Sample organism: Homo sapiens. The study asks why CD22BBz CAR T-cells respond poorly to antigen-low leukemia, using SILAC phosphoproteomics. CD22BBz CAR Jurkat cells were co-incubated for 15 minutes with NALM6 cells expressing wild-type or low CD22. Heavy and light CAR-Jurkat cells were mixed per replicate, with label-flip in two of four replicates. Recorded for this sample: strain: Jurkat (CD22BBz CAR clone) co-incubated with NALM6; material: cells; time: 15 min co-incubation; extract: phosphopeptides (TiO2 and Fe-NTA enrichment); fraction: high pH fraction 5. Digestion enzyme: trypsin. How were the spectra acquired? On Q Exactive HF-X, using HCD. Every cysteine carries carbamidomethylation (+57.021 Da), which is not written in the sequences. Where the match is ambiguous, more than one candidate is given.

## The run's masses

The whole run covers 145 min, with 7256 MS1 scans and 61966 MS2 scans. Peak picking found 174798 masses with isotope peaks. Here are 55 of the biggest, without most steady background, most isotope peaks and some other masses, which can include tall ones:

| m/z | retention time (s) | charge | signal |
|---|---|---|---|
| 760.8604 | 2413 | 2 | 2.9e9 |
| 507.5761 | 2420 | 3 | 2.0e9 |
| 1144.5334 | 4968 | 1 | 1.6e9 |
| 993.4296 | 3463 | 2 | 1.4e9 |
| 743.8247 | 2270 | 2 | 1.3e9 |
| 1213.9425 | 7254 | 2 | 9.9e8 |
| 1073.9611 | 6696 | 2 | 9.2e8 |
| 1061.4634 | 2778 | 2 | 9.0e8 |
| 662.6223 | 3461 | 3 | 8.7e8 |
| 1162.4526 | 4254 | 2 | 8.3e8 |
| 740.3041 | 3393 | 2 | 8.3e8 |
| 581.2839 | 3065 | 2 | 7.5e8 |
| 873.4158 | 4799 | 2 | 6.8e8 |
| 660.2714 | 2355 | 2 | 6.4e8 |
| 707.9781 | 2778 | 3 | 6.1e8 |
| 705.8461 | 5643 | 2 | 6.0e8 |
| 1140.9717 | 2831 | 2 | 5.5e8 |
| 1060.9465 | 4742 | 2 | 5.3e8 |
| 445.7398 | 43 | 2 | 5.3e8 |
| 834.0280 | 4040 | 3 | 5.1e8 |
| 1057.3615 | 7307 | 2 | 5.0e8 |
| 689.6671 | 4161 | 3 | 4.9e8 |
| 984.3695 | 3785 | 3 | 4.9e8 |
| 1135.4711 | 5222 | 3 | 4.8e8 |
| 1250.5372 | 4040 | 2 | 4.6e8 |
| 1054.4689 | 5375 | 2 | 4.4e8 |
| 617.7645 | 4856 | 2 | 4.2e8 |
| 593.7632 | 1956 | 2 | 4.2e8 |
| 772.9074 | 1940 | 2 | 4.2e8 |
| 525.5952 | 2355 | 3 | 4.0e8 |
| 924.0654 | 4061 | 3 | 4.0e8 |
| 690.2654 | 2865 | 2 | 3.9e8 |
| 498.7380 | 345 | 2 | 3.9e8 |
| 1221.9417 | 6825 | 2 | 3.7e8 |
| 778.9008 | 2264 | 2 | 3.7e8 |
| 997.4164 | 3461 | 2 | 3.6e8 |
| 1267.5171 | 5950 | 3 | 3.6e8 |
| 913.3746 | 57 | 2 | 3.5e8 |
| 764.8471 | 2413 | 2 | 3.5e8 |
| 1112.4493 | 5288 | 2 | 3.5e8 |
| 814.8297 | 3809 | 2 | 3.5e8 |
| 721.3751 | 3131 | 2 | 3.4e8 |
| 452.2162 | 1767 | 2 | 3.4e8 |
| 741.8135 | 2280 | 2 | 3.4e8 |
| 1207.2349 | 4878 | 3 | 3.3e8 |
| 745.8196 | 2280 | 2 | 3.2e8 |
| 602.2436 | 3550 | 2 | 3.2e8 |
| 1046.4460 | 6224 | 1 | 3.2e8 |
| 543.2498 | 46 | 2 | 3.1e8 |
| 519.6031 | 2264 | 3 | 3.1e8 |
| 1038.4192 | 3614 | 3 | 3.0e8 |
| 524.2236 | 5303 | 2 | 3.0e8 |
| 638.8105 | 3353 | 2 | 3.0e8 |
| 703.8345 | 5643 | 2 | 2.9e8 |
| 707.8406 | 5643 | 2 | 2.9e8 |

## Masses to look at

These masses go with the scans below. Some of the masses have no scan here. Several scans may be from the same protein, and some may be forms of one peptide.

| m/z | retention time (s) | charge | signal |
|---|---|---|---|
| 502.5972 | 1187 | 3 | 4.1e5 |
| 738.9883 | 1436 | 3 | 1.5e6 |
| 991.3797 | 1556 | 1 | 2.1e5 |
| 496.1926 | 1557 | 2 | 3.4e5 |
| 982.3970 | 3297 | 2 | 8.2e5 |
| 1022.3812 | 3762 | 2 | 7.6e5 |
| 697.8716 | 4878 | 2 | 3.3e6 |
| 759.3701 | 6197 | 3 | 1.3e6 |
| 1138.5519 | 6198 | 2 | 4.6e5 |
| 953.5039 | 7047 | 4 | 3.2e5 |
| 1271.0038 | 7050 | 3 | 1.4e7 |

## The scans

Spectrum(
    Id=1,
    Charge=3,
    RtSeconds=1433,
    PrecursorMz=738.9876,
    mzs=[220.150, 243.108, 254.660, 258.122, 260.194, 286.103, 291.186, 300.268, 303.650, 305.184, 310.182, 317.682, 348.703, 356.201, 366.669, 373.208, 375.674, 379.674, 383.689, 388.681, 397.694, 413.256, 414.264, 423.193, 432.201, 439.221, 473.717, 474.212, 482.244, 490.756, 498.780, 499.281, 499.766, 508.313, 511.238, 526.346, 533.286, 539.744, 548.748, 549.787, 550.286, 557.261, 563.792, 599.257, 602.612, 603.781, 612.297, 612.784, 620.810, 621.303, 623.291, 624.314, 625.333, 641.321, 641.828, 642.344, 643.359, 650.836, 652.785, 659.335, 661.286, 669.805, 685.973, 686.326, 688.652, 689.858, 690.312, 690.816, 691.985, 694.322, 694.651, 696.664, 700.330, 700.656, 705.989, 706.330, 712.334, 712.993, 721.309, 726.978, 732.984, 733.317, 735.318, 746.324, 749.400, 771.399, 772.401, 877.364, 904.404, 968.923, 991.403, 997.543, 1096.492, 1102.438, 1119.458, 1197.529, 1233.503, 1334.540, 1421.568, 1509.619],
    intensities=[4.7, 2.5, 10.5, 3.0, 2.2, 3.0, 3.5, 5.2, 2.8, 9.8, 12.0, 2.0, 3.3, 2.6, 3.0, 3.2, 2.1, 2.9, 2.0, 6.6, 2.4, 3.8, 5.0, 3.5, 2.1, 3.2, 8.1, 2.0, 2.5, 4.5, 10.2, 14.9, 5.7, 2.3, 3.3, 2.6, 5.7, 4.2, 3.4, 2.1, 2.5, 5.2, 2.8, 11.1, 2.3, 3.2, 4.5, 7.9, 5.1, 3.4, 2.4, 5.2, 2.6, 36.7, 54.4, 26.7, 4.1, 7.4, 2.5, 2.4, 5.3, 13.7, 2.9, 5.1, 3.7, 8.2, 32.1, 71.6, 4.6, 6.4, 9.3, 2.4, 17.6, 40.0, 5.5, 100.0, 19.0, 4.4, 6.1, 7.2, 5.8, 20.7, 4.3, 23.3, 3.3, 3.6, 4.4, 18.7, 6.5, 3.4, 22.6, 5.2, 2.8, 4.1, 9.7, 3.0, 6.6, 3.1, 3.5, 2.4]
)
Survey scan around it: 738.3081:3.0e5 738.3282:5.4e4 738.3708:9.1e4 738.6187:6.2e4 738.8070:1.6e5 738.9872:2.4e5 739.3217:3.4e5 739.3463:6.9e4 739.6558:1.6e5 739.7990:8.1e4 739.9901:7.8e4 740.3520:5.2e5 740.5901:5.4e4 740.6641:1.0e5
Top candidate: R(+6.02)R(+6.02)NS(+79.97)TSSTNQNMFCEER(+6.02)
Estimated probability: 98%
Protein: GATOR1 complex protein DEPDC5 (DEPDC5, O75140)
Ions assigned:
220.150 b3++
243.108 internal-NQ
254.660 b4-H3PO4++
303.650 b4++
305.184 b5-H3PO4++
310.182 y2+
348.703 b6-H3PO4++
388.681 b6-H2O++
397.694 b6++
432.201 b7-H2O++
439.221 y3+
499.766 b9-H3PO4++
508.313 b4-H3PO4+
539.744 b9-H2O++
548.748 b9++
563.792 b10-H3PO4++
599.257 y4+
603.781 b10-H2O++
612.784 b10++
620.810 b11-H3PO4++
661.286 b11-NH3++
669.805 b11++
686.326 b12-H3PO4++
690.312 b5-NH3+
706.330 precursor-H3PO4+++
732.984 precursor-H2O+++
733.317 precursor-NH3+++
735.318 b12++
746.324 y5+
877.364 y6+
904.404 b15-H3PO4++
968.923 b16-H3PO4++
991.403 y7+
1096.492 b9+
1102.438 y8-NH3+
1119.458 y8+
1233.503 y9+
1334.540 y10+
1421.568 y11+

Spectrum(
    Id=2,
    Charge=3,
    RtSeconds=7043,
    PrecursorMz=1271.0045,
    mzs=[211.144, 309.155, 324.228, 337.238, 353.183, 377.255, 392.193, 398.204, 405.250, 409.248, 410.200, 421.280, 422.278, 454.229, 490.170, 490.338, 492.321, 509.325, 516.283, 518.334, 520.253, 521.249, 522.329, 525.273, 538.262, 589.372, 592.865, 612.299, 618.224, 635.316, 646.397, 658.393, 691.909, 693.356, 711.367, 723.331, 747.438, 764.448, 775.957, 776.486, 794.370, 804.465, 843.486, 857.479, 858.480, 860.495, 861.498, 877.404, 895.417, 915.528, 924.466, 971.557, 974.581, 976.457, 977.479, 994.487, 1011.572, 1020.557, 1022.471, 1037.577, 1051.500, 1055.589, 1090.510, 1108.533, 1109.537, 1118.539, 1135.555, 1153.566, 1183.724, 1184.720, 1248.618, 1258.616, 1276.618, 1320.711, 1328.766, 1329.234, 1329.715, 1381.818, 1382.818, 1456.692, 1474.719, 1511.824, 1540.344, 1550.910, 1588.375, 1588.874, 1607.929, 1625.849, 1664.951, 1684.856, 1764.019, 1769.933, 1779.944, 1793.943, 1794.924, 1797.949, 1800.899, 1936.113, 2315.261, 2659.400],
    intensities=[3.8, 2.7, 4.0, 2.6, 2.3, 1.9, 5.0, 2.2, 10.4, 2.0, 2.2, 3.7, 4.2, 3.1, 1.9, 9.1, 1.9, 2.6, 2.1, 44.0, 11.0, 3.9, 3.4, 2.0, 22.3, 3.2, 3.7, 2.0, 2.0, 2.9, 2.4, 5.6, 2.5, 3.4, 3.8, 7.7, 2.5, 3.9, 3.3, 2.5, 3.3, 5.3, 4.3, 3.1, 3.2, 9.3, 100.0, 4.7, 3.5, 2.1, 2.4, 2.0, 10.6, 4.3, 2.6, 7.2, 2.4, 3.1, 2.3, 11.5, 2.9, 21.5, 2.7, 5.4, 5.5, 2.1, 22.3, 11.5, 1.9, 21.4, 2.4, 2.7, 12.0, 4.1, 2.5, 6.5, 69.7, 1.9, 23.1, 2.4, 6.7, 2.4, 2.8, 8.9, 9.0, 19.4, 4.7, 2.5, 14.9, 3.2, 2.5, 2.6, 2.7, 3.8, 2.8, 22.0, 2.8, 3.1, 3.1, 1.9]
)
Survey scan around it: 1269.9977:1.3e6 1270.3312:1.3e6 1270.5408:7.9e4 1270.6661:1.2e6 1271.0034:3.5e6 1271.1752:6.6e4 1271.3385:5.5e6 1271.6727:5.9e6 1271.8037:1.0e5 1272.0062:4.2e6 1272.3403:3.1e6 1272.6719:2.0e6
Top candidate: AS(+79.97)PATQPPPLLPPSATGPDATVGGPAPTPLLPPSATASVK(+4.03)
Estimated probability: 85%
Competing matches: ASPAT(+79.97)QPPPLLPPSATGPDATVGGPAPTPLLPPSATASVK(+4.03) (prob. 5%)
Same sequence; the site is what is uncertain.
Protein: KH domain-containing, RNA-binding, signal transduction-associated protein 1 (KHDRBS1, Q07666)
Ions assigned for the leading candidate:
211.144 internal-PL
309.155 b4-H3PO4+
324.228 internal-PLL
337.238 y3+
353.183 internal-PPSA
398.204 internal-PATQ
405.250 internal-PPPL
409.248 internal-PTPL
410.200 b5-H3PO4+
421.280 internal-PPLL
454.229 internal-PPSAT
490.170 b5-H2O+
509.325 y5+
518.334 internal-PPPLL
522.329 internal-PTPLL
538.262 b6-H3PO4+
592.865 y12++
618.224 b6-H2O+
635.316 b7-H3PO4+
691.909 y14++
764.448 y8+
775.957 y16++
804.465 y17++
843.486 y9-H2O+
861.498 y9+
974.581 y10+
1022.471 b10-H2O+
1055.589 b11-H3PO4+
1135.555 b11-H2O+
1153.566 b11+
1184.720 y12+
1320.711 y29-H2O++
1329.715 y29++
1382.818 y14+
1550.910 y16+
1588.375 y34++
1588.874 y34++ isotope
1607.929 y17+
1664.951 y18+
1764.019 y19+
1936.113 y21+

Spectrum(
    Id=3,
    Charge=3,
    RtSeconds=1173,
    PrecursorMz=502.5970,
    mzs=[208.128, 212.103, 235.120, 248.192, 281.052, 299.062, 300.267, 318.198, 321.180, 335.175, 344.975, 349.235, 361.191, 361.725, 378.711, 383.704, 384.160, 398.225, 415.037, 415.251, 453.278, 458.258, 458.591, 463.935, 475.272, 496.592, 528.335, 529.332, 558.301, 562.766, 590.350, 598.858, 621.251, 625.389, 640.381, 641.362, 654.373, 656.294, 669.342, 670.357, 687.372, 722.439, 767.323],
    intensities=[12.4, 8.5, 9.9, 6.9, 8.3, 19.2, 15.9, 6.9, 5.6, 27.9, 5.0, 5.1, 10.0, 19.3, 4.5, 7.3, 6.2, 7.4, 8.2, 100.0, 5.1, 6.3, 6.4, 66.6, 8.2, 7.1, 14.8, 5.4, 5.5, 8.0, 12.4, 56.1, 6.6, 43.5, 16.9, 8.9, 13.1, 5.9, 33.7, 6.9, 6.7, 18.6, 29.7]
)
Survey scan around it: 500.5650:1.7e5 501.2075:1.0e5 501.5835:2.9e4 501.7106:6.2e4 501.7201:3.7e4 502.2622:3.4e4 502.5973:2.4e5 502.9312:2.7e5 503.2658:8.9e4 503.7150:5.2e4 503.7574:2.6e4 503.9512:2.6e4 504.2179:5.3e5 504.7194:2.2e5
Top candidate: QT(+79.97)PSR(+6.02)QPPLPHR(+6.02)
Estimated probability: 99%
Protein: KH domain-containing, RNA-binding, signal transduction-associated protein 1 (KHDRBS1, Q07666)
Ions assigned:
208.128 y3++
212.103 b2-H3PO4+
235.120 internal-PH
318.198 y2+
361.725 y6++
384.160 b6-NH3++
398.225 y3-NH3+
415.251 y3+
475.272 internal-PSR(+6.02)Q
496.592 precursor-H2O+++
528.335 y4+
590.350 y10-NH3++
598.858 y10++
625.389 y5+
640.381 y11-H3PO4++
722.439 y6+
767.323 b6-NH3+

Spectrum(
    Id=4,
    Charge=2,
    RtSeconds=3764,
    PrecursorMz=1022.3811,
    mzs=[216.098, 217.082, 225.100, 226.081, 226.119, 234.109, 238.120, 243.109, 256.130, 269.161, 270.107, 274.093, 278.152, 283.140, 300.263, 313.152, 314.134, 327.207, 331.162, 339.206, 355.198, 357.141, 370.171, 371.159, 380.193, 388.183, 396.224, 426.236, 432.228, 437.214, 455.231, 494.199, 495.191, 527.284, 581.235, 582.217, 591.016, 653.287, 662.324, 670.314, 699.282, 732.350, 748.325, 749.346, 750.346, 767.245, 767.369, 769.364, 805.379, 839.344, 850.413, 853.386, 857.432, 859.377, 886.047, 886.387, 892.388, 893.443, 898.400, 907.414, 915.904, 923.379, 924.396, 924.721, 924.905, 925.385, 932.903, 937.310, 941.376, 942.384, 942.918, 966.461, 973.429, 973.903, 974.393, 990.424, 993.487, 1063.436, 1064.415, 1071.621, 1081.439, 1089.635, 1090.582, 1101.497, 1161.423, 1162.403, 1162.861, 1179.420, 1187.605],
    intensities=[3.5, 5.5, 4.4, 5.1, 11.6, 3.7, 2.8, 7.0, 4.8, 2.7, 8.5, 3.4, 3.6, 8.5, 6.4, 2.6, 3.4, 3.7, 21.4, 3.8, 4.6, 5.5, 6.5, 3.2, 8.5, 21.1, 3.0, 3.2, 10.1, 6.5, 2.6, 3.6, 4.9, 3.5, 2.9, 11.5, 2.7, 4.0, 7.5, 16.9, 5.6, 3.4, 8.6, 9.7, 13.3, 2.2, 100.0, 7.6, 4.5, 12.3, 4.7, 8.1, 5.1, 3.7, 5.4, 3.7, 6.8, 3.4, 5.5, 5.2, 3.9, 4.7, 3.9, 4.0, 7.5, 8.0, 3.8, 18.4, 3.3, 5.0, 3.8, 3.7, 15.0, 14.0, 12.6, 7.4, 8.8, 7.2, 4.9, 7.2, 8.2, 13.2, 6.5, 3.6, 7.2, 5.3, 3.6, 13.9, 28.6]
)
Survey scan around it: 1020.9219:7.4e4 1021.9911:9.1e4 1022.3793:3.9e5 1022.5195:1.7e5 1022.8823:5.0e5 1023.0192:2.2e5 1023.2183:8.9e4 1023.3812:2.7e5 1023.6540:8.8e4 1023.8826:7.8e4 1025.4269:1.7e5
Top candidate: QNPGDSCS(+79.97)LGT(+79.97)PPGQGPQS
Estimated probability: 85%
Competing matches: QNPGDS(+79.97)CSLGT(+79.97)PPGQGPQS (prob. 5%)
Same sequence; the site is what is uncertain.
Protein: Interleukin-10 receptor subunit beta (IL10RB, Q08334)
Ions assigned for the leading candidate:
216.098 y2-H2O+
217.082 y2-NH3+
225.100 b2-H2O+
226.081 b2-NH3+
234.109 y2+
243.109 b2+
270.107 internal-PGD
283.140 internal-PGQ
313.152 y3-H2O+
314.134 y3-NH3+
331.162 y3+
357.141 internal-PGDS
370.171 y4-H2O+
371.159 y4-NH3+
380.193 internal-PPGQ
388.183 y4+
437.214 internal-PPGQG
494.199 b5-H2O+
581.235 b6-H2O+
582.217 b6-NH3+
653.287 y7-NH3+
670.314 y7+
750.346 y8-NH3+
767.369 y8+
850.413 y9-H3PO4+
941.376 b9-H3PO4+
1179.420 b11-H3PO4+

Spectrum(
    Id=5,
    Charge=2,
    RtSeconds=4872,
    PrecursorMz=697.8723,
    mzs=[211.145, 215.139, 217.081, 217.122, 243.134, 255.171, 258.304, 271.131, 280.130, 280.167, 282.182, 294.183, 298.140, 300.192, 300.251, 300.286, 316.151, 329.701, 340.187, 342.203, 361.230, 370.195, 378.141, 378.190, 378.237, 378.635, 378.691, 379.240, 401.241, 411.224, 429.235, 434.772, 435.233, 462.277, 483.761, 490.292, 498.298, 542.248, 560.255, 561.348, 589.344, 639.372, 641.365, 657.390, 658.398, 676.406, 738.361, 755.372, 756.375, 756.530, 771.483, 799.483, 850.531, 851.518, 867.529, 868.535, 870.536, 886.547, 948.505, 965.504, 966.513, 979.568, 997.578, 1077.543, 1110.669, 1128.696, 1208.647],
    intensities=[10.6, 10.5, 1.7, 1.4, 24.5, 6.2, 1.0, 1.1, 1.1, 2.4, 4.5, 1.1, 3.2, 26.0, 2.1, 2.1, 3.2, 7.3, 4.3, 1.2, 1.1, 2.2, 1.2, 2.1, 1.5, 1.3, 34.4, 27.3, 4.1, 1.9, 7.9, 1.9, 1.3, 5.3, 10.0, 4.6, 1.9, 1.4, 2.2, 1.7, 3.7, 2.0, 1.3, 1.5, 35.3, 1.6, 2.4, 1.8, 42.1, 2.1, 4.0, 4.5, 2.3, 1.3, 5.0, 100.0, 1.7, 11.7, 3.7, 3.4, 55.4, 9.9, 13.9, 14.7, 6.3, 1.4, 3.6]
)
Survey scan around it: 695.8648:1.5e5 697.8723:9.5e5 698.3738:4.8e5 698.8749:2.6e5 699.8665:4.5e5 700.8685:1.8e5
Top candidate: SVIEPLPVT(+79.97)PTR(+6.02)
Estimated probability: 98%
Protein: Serine/threonine-protein kinase PAK 1 (PAK1, Q13153)
Ions assigned:
211.145 internal-PL
215.139 internal-IE-CO
243.134 internal-IE
300.192 b3+
329.701 y6-H3PO4++
340.187 internal-IEP
342.203 internal-VIE
361.230 y3-H2O+
378.141 internal-PVT(+79.97)
378.691 y6++
379.240 y3+
401.241 a4+
411.224 b4-H2O+
429.235 b4+
434.772 y8-H3PO4++
435.233 y7++
462.277 y4-H3PO4+
483.761 y8++
542.248 y4-H2O+
560.255 y4+
561.348 y5-H3PO4+
639.372 b6+
658.398 y6-H3PO4+
738.361 y6-H2O+
756.375 y6+
771.483 y7-H3PO4+
868.535 y8-H3PO4+
948.505 y8-H2O+
966.513 y8+
997.578 y9-H3PO4+
1077.543 y9-H2O+
1110.669 y10-H3PO4+
1208.647 y10+

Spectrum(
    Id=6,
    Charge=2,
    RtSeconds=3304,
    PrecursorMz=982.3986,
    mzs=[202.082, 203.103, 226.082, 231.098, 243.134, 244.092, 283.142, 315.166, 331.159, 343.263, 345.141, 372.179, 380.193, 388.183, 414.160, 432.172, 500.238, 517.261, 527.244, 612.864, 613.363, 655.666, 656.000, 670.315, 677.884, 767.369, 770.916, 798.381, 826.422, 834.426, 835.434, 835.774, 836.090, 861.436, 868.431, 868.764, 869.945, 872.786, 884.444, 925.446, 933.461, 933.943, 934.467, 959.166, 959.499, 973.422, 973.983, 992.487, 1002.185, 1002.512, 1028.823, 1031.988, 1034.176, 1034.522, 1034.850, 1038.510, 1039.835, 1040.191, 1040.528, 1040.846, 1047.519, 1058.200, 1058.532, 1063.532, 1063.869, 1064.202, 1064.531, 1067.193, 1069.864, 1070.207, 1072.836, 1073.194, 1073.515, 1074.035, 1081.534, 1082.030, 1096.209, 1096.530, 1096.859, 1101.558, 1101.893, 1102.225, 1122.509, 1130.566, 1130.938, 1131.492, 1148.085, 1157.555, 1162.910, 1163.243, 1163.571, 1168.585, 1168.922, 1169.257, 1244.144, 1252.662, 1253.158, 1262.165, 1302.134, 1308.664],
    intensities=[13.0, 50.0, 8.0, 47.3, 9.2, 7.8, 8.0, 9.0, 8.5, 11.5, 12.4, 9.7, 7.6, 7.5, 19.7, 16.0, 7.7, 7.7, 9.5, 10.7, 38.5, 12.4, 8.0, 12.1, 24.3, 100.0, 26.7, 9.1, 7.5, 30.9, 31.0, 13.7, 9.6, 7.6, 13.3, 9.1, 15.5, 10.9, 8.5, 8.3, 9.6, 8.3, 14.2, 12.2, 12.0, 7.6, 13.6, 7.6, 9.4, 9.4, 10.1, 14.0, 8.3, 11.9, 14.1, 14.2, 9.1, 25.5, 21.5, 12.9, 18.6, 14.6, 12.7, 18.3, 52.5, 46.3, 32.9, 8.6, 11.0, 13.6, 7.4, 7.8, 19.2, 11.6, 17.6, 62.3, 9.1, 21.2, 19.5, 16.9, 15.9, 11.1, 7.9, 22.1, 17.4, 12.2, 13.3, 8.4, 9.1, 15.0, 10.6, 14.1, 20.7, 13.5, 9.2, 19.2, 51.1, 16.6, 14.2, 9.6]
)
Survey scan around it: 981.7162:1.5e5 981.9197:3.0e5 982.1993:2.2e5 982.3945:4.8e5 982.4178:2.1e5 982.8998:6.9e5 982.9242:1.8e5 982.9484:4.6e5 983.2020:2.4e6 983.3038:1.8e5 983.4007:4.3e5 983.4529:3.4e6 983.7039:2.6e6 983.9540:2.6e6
Top candidate: QNPGDS(+79.97)CSLGTPPGQGPQS
Estimated probability: 30%
Competing matches: QNPGDSCS(+79.97)LGTPPGQGPQS (prob. 30%); QNPGDSCSLGT(+79.97)PPGQGPQS (prob. 25%); anything else (prob. 15%)
Same sequence; the site is what is uncertain.
Protein: Interleukin-10 receptor subunit beta (IL10RB, Q08334)
Ions assigned for the leading candidate:
226.082 b2-NH3+
331.159 y3+
388.183 y4+
670.315 y7+
767.369 y8+
868.431 y9+
925.446 y10+
1038.510 y11+

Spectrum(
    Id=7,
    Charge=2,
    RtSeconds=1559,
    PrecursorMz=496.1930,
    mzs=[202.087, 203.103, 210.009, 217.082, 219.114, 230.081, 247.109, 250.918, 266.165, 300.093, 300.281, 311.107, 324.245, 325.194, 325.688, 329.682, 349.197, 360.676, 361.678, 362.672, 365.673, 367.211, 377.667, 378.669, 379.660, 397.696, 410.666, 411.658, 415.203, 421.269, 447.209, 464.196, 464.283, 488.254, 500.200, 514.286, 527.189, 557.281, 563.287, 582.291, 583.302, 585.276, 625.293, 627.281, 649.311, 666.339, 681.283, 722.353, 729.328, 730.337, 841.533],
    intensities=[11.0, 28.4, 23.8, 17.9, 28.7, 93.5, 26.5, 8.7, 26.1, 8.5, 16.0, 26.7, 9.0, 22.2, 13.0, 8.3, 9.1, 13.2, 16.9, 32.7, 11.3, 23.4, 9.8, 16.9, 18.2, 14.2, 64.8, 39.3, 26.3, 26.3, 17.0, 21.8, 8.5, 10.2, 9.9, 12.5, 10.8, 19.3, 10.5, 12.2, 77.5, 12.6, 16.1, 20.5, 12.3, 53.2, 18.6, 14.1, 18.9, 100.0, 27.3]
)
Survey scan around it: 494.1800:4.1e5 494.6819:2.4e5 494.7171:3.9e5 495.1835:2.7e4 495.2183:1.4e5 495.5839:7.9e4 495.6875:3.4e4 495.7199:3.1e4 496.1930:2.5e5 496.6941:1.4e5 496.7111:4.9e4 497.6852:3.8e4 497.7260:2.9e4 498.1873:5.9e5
Top candidate: YM(+15.99)S(+79.97)FTDK(+4.03)
Estimated probability: 98%
Protein: Serine/threonine-protein kinase PAK 1 (PAK1, Q13153)
Ions assigned:
247.109 b2-CH4SO+
266.165 y2+
311.107 b2+
349.197 y3-H2O+
365.673 y6-H3PO4++
367.211 y3+
447.209 precursor-H3PO4++
464.196 precursor-CH4SO++
514.286 y4+
527.189 b4-H3PO4+
583.302 y5-H3PO4+
681.283 y5+
730.337 y6-H3PO4+

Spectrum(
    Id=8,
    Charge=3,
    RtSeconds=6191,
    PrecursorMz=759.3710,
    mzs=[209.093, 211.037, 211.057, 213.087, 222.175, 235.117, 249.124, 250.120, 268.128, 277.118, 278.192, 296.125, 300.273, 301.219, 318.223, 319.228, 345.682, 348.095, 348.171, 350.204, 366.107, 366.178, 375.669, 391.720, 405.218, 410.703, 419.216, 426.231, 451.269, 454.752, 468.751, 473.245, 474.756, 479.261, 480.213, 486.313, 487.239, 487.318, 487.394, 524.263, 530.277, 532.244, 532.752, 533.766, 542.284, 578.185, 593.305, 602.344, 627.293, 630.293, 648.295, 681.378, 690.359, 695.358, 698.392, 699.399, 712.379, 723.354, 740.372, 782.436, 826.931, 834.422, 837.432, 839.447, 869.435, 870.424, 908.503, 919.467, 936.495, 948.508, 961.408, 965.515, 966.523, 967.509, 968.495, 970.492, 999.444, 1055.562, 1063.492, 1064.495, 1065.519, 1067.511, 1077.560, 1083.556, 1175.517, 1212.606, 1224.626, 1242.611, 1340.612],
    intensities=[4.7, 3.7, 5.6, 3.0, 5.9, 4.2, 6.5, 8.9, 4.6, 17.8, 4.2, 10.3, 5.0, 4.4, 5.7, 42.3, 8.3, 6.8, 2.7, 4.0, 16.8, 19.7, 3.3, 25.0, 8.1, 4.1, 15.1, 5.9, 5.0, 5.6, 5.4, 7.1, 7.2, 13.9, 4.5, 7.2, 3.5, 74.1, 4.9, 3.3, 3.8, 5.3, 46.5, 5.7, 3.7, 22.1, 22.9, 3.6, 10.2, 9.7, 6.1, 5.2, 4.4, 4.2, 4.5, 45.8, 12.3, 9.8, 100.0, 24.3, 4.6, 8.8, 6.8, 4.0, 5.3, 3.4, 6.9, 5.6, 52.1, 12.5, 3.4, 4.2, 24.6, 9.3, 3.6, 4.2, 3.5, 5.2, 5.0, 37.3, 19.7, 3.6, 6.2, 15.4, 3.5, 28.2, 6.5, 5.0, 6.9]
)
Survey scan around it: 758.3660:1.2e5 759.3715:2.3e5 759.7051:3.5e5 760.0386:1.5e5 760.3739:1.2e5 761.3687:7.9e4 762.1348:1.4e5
Top candidate: LDHINFPVFEPST(+79.97)PDPAPAK(+4.03)
Estimated probability: 95%
Protein: Nonsense-mediated mRNA decay factor SMG8 (SMG8, Q8ND04)
Ions assigned:
213.087 internal-PD
222.175 y2+
249.124 internal-FE-CO
277.118 internal-FE
301.219 y3-H2O+
319.228 y3+
348.095 internal-PST(+79.97)-H2O
348.171 b3-H2O+
350.204 y7++
366.107 internal-PST(+79.97)
366.178 b3+
391.720 y8-H3PO4++
410.703 b7-NH3++
419.216 b7++
451.269 a4+
468.751 b8++
479.261 b4+
487.318 y5+
532.752 y10++
533.766 b9-NH3++
542.284 b9++
578.185 internal-PST(+79.97)PD
593.305 b5+
602.344 y6+
699.399 y7+
712.379 a6+
723.354 b6-NH3+
740.372 b6+
782.436 y8-H3PO4+
837.432 b7+
908.503 a8+
919.467 b8-NH3+
936.495 b8+
966.523 y10-H3PO4+
1055.562 a9+
1063.492 b19++
1064.495 y10+
1083.556 b9+
1212.606 b10+
1340.612 y12+

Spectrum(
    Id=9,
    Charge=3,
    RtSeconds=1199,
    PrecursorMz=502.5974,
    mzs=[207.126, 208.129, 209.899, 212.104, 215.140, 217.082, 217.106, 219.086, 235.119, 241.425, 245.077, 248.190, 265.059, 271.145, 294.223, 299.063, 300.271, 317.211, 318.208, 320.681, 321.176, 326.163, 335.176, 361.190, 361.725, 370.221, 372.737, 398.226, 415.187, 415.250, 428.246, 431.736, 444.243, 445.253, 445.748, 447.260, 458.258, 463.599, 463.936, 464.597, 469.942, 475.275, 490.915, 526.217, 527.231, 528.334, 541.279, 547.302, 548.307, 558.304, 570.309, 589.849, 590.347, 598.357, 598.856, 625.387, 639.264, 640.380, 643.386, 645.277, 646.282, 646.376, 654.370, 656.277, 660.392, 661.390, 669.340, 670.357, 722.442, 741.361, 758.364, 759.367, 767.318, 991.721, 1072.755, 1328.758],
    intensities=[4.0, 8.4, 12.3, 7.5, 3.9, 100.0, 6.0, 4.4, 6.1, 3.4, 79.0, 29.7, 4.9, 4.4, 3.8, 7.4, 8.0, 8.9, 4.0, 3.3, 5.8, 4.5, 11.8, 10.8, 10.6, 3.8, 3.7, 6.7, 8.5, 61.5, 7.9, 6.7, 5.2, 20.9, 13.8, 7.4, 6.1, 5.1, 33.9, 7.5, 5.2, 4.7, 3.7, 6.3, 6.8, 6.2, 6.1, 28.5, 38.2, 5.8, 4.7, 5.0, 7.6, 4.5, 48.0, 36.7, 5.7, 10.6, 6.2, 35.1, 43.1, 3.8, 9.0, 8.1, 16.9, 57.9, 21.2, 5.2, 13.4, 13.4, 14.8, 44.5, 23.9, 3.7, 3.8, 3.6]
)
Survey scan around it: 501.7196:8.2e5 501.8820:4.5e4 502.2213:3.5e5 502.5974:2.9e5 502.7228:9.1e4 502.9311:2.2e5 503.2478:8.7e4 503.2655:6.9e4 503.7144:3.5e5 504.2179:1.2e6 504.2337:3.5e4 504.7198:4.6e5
Same precursor as scan 3 and at about the same time. Recurring here: scan 3's y3+, y3++, y4+, y5+, y6+, y6++ and y10++.
Top candidate: QT(+79.97)PSR(+6.02)QPPLPHR(+6.02)
Estimated probability: 98%
Protein: KH domain-containing, RNA-binding, signal transduction-associated protein 1 (KHDRBS1, Q07666)
Ions assigned:
208.129 y3++
212.104 b2-H3PO4+
361.725 y6++
398.226 y3-NH3+
415.250 y3+
445.253 internal-PLPH
469.942 precursor-H3PO4+++
475.275 internal-PSR(+6.02)Q
528.334 y4+
558.304 b5-H3PO4+
589.849 y10-H2O++
590.347 y10-NH3++
598.856 y10++
625.387 y5+
639.264 b5-NH3+
640.380 y11-H3PO4++
722.442 y6+
767.318 b6-NH3+

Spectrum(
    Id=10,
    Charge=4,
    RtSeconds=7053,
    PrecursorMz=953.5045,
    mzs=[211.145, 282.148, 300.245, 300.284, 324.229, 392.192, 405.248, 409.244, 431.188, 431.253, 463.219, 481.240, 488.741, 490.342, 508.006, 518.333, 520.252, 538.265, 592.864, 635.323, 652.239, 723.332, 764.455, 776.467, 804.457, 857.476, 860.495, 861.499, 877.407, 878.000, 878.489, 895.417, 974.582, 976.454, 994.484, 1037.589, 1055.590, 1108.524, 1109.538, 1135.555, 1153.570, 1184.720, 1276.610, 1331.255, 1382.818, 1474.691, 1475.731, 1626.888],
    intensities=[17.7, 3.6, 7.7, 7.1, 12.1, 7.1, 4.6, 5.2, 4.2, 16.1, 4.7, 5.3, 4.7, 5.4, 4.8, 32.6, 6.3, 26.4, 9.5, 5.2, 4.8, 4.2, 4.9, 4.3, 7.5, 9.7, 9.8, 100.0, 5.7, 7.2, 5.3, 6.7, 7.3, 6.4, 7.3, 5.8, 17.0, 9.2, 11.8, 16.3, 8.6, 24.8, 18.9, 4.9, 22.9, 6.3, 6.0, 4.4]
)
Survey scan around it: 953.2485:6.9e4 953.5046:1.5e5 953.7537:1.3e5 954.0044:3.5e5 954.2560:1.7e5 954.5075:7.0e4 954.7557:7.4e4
Top candidate: AS(+79.97)PATQPPPLLPPSATGPDATVGGPAPTPLLPPSATASVK(+4.03)
Estimated probability: 45%
Competing matches: ASPAT(+79.97)QPPPLLPPSATGPDATVGGPAPTPLLPPSATASVK(+4.03) (prob. 15%); anything else (prob. 40%)
Same sequence; the site is what is uncertain.
Protein: KH domain-containing, RNA-binding, signal transduction-associated protein 1 (KHDRBS1, Q07666), if the peptide is right
Ions assigned for the leading candidate:
211.145 internal-PL
324.229 internal-PLL
405.248 internal-PPPL
409.244 internal-PTPL
431.253 y9++
518.333 internal-PPPLL
538.265 b6-H3PO4+
592.864 y12++
861.499 y9+
974.582 y10+
1055.590 b11-H3PO4+
1135.555 b11-H2O+
1153.570 b11+
1184.720 y12+
1382.818 y14+

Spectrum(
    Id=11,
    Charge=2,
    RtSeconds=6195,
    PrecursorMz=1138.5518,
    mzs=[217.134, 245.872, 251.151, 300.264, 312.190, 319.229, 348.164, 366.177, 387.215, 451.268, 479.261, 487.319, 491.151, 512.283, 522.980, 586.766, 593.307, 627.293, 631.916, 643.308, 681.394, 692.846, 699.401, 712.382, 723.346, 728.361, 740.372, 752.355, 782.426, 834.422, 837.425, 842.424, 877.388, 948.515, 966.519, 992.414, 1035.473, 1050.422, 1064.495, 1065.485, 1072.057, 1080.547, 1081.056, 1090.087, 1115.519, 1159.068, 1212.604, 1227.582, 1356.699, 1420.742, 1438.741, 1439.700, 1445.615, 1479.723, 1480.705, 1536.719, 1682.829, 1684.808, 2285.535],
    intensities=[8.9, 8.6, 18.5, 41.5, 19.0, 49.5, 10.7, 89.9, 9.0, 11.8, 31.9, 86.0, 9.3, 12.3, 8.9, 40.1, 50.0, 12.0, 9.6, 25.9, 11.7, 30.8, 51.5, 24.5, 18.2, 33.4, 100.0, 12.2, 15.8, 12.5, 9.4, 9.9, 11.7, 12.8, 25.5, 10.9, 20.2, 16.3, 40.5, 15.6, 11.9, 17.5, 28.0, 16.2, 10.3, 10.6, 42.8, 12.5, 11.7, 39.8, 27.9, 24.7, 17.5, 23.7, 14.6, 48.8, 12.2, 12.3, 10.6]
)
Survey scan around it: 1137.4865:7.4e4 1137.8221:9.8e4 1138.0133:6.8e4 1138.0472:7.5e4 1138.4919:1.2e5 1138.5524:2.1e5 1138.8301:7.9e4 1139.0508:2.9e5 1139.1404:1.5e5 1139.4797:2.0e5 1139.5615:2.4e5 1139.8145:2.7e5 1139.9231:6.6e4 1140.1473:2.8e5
The same neutral mass as scan 8, at another charge and at about the same time. Recurring here: scan 8's b5+, b6+, b7+, b10+, y3+, y5+, y7+ and y10+.
Top candidate: LDHINFPVFEPST(+79.97)PDPAPAK(+4.03)
Estimated probability: 90%
Competing matches: LDHINFPVFEPS(+79.97)TPDPAPAK(+4.03) (prob. 5%)
Same sequence; the site is what is uncertain.
Protein: Nonsense-mediated mRNA decay factor SMG8 (SMG8, Q8ND04)
Ions assigned for the leading candidate:
251.151 internal-HI
319.229 y3+
348.164 b3-H2O+
366.177 b3+
451.268 a4+
479.261 b4+
487.319 y5+
491.151 internal-T(+79.97)PDP
593.307 b5+
681.394 y7-H2O+
699.401 y7+
712.382 a6+
723.346 b6-NH3+
740.372 b6+
782.426 y8-H3PO4+
837.425 b7+
966.519 y10-H3PO4+
1064.495 y10+
1212.604 b10+
1438.741 y14-H3PO4+
1479.723 b13-H3PO4+
1536.719 y14+

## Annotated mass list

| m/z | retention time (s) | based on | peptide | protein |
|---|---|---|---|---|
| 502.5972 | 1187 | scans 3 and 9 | QT(+79.97)PSR(+6.02)QPPLPHR(+6.02) | KHDRBS1 |
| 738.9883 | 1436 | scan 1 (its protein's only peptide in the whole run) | R(+6.02)R(+6.02)NS(+79.97)TSSTNQNMFCEER(+6.02) | DEPDC5 (rests on one peptide) |
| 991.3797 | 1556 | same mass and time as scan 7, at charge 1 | YM(+15.99)S(+79.97)FTDK(+4.03) | PAK1 |
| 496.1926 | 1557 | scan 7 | YM(+15.99)S(+79.97)FTDK(+4.03) | PAK1 |
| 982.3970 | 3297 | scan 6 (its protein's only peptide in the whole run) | QNPGDS(+79.97)CSLGTPPGQGPQS (site uncertain) | IL10RB (rests on one peptide) |
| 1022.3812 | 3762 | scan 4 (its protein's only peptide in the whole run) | QNPGDSCS(+79.97)LGT(+79.97)PPGQGPQS (site uncertain) | IL10RB (rests on one peptide) |
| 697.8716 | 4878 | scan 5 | SVIEPLPVT(+79.97)PTR(+6.02) | PAK1 |
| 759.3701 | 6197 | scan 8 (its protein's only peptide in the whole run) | LDHINFPVFEPST(+79.97)PDPAPAK(+4.03) | SMG8 (rests on one peptide) |
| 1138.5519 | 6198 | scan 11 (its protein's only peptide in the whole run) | LDHINFPVFEPST(+79.97)PDPAPAK(+4.03) (site uncertain) | SMG8 (rests on one peptide) |
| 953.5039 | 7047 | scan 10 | AS(+79.97)PATQPPPLLPPSATGPDATVGGPAPTPLLPPSATASVK(+4.03) (only a guess) | KHDRBS1, if the peptide is right |
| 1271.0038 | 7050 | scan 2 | AS(+79.97)PATQPPPLLPPSATGPDATVGGPAPTPLLPPSATASVK(+4.03) (site uncertain) | KHDRBS1 |

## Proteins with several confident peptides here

- Scans 2, 3 and 9: 2 peptides of KH domain-containing, RNA-binding, signal transduction-associated protein 1 (KHDRBS1, Q07666). These scans cover residues 32-43 and 57-96 of its 443 residues. Scan 10 may belong here too.
- Scans 5 and 7: 2 peptides of Serine/threonine-protein kinase PAK 1 (PAK1, Q13153). These scans cover residues 142-148 and 204-215 of its 545 residues.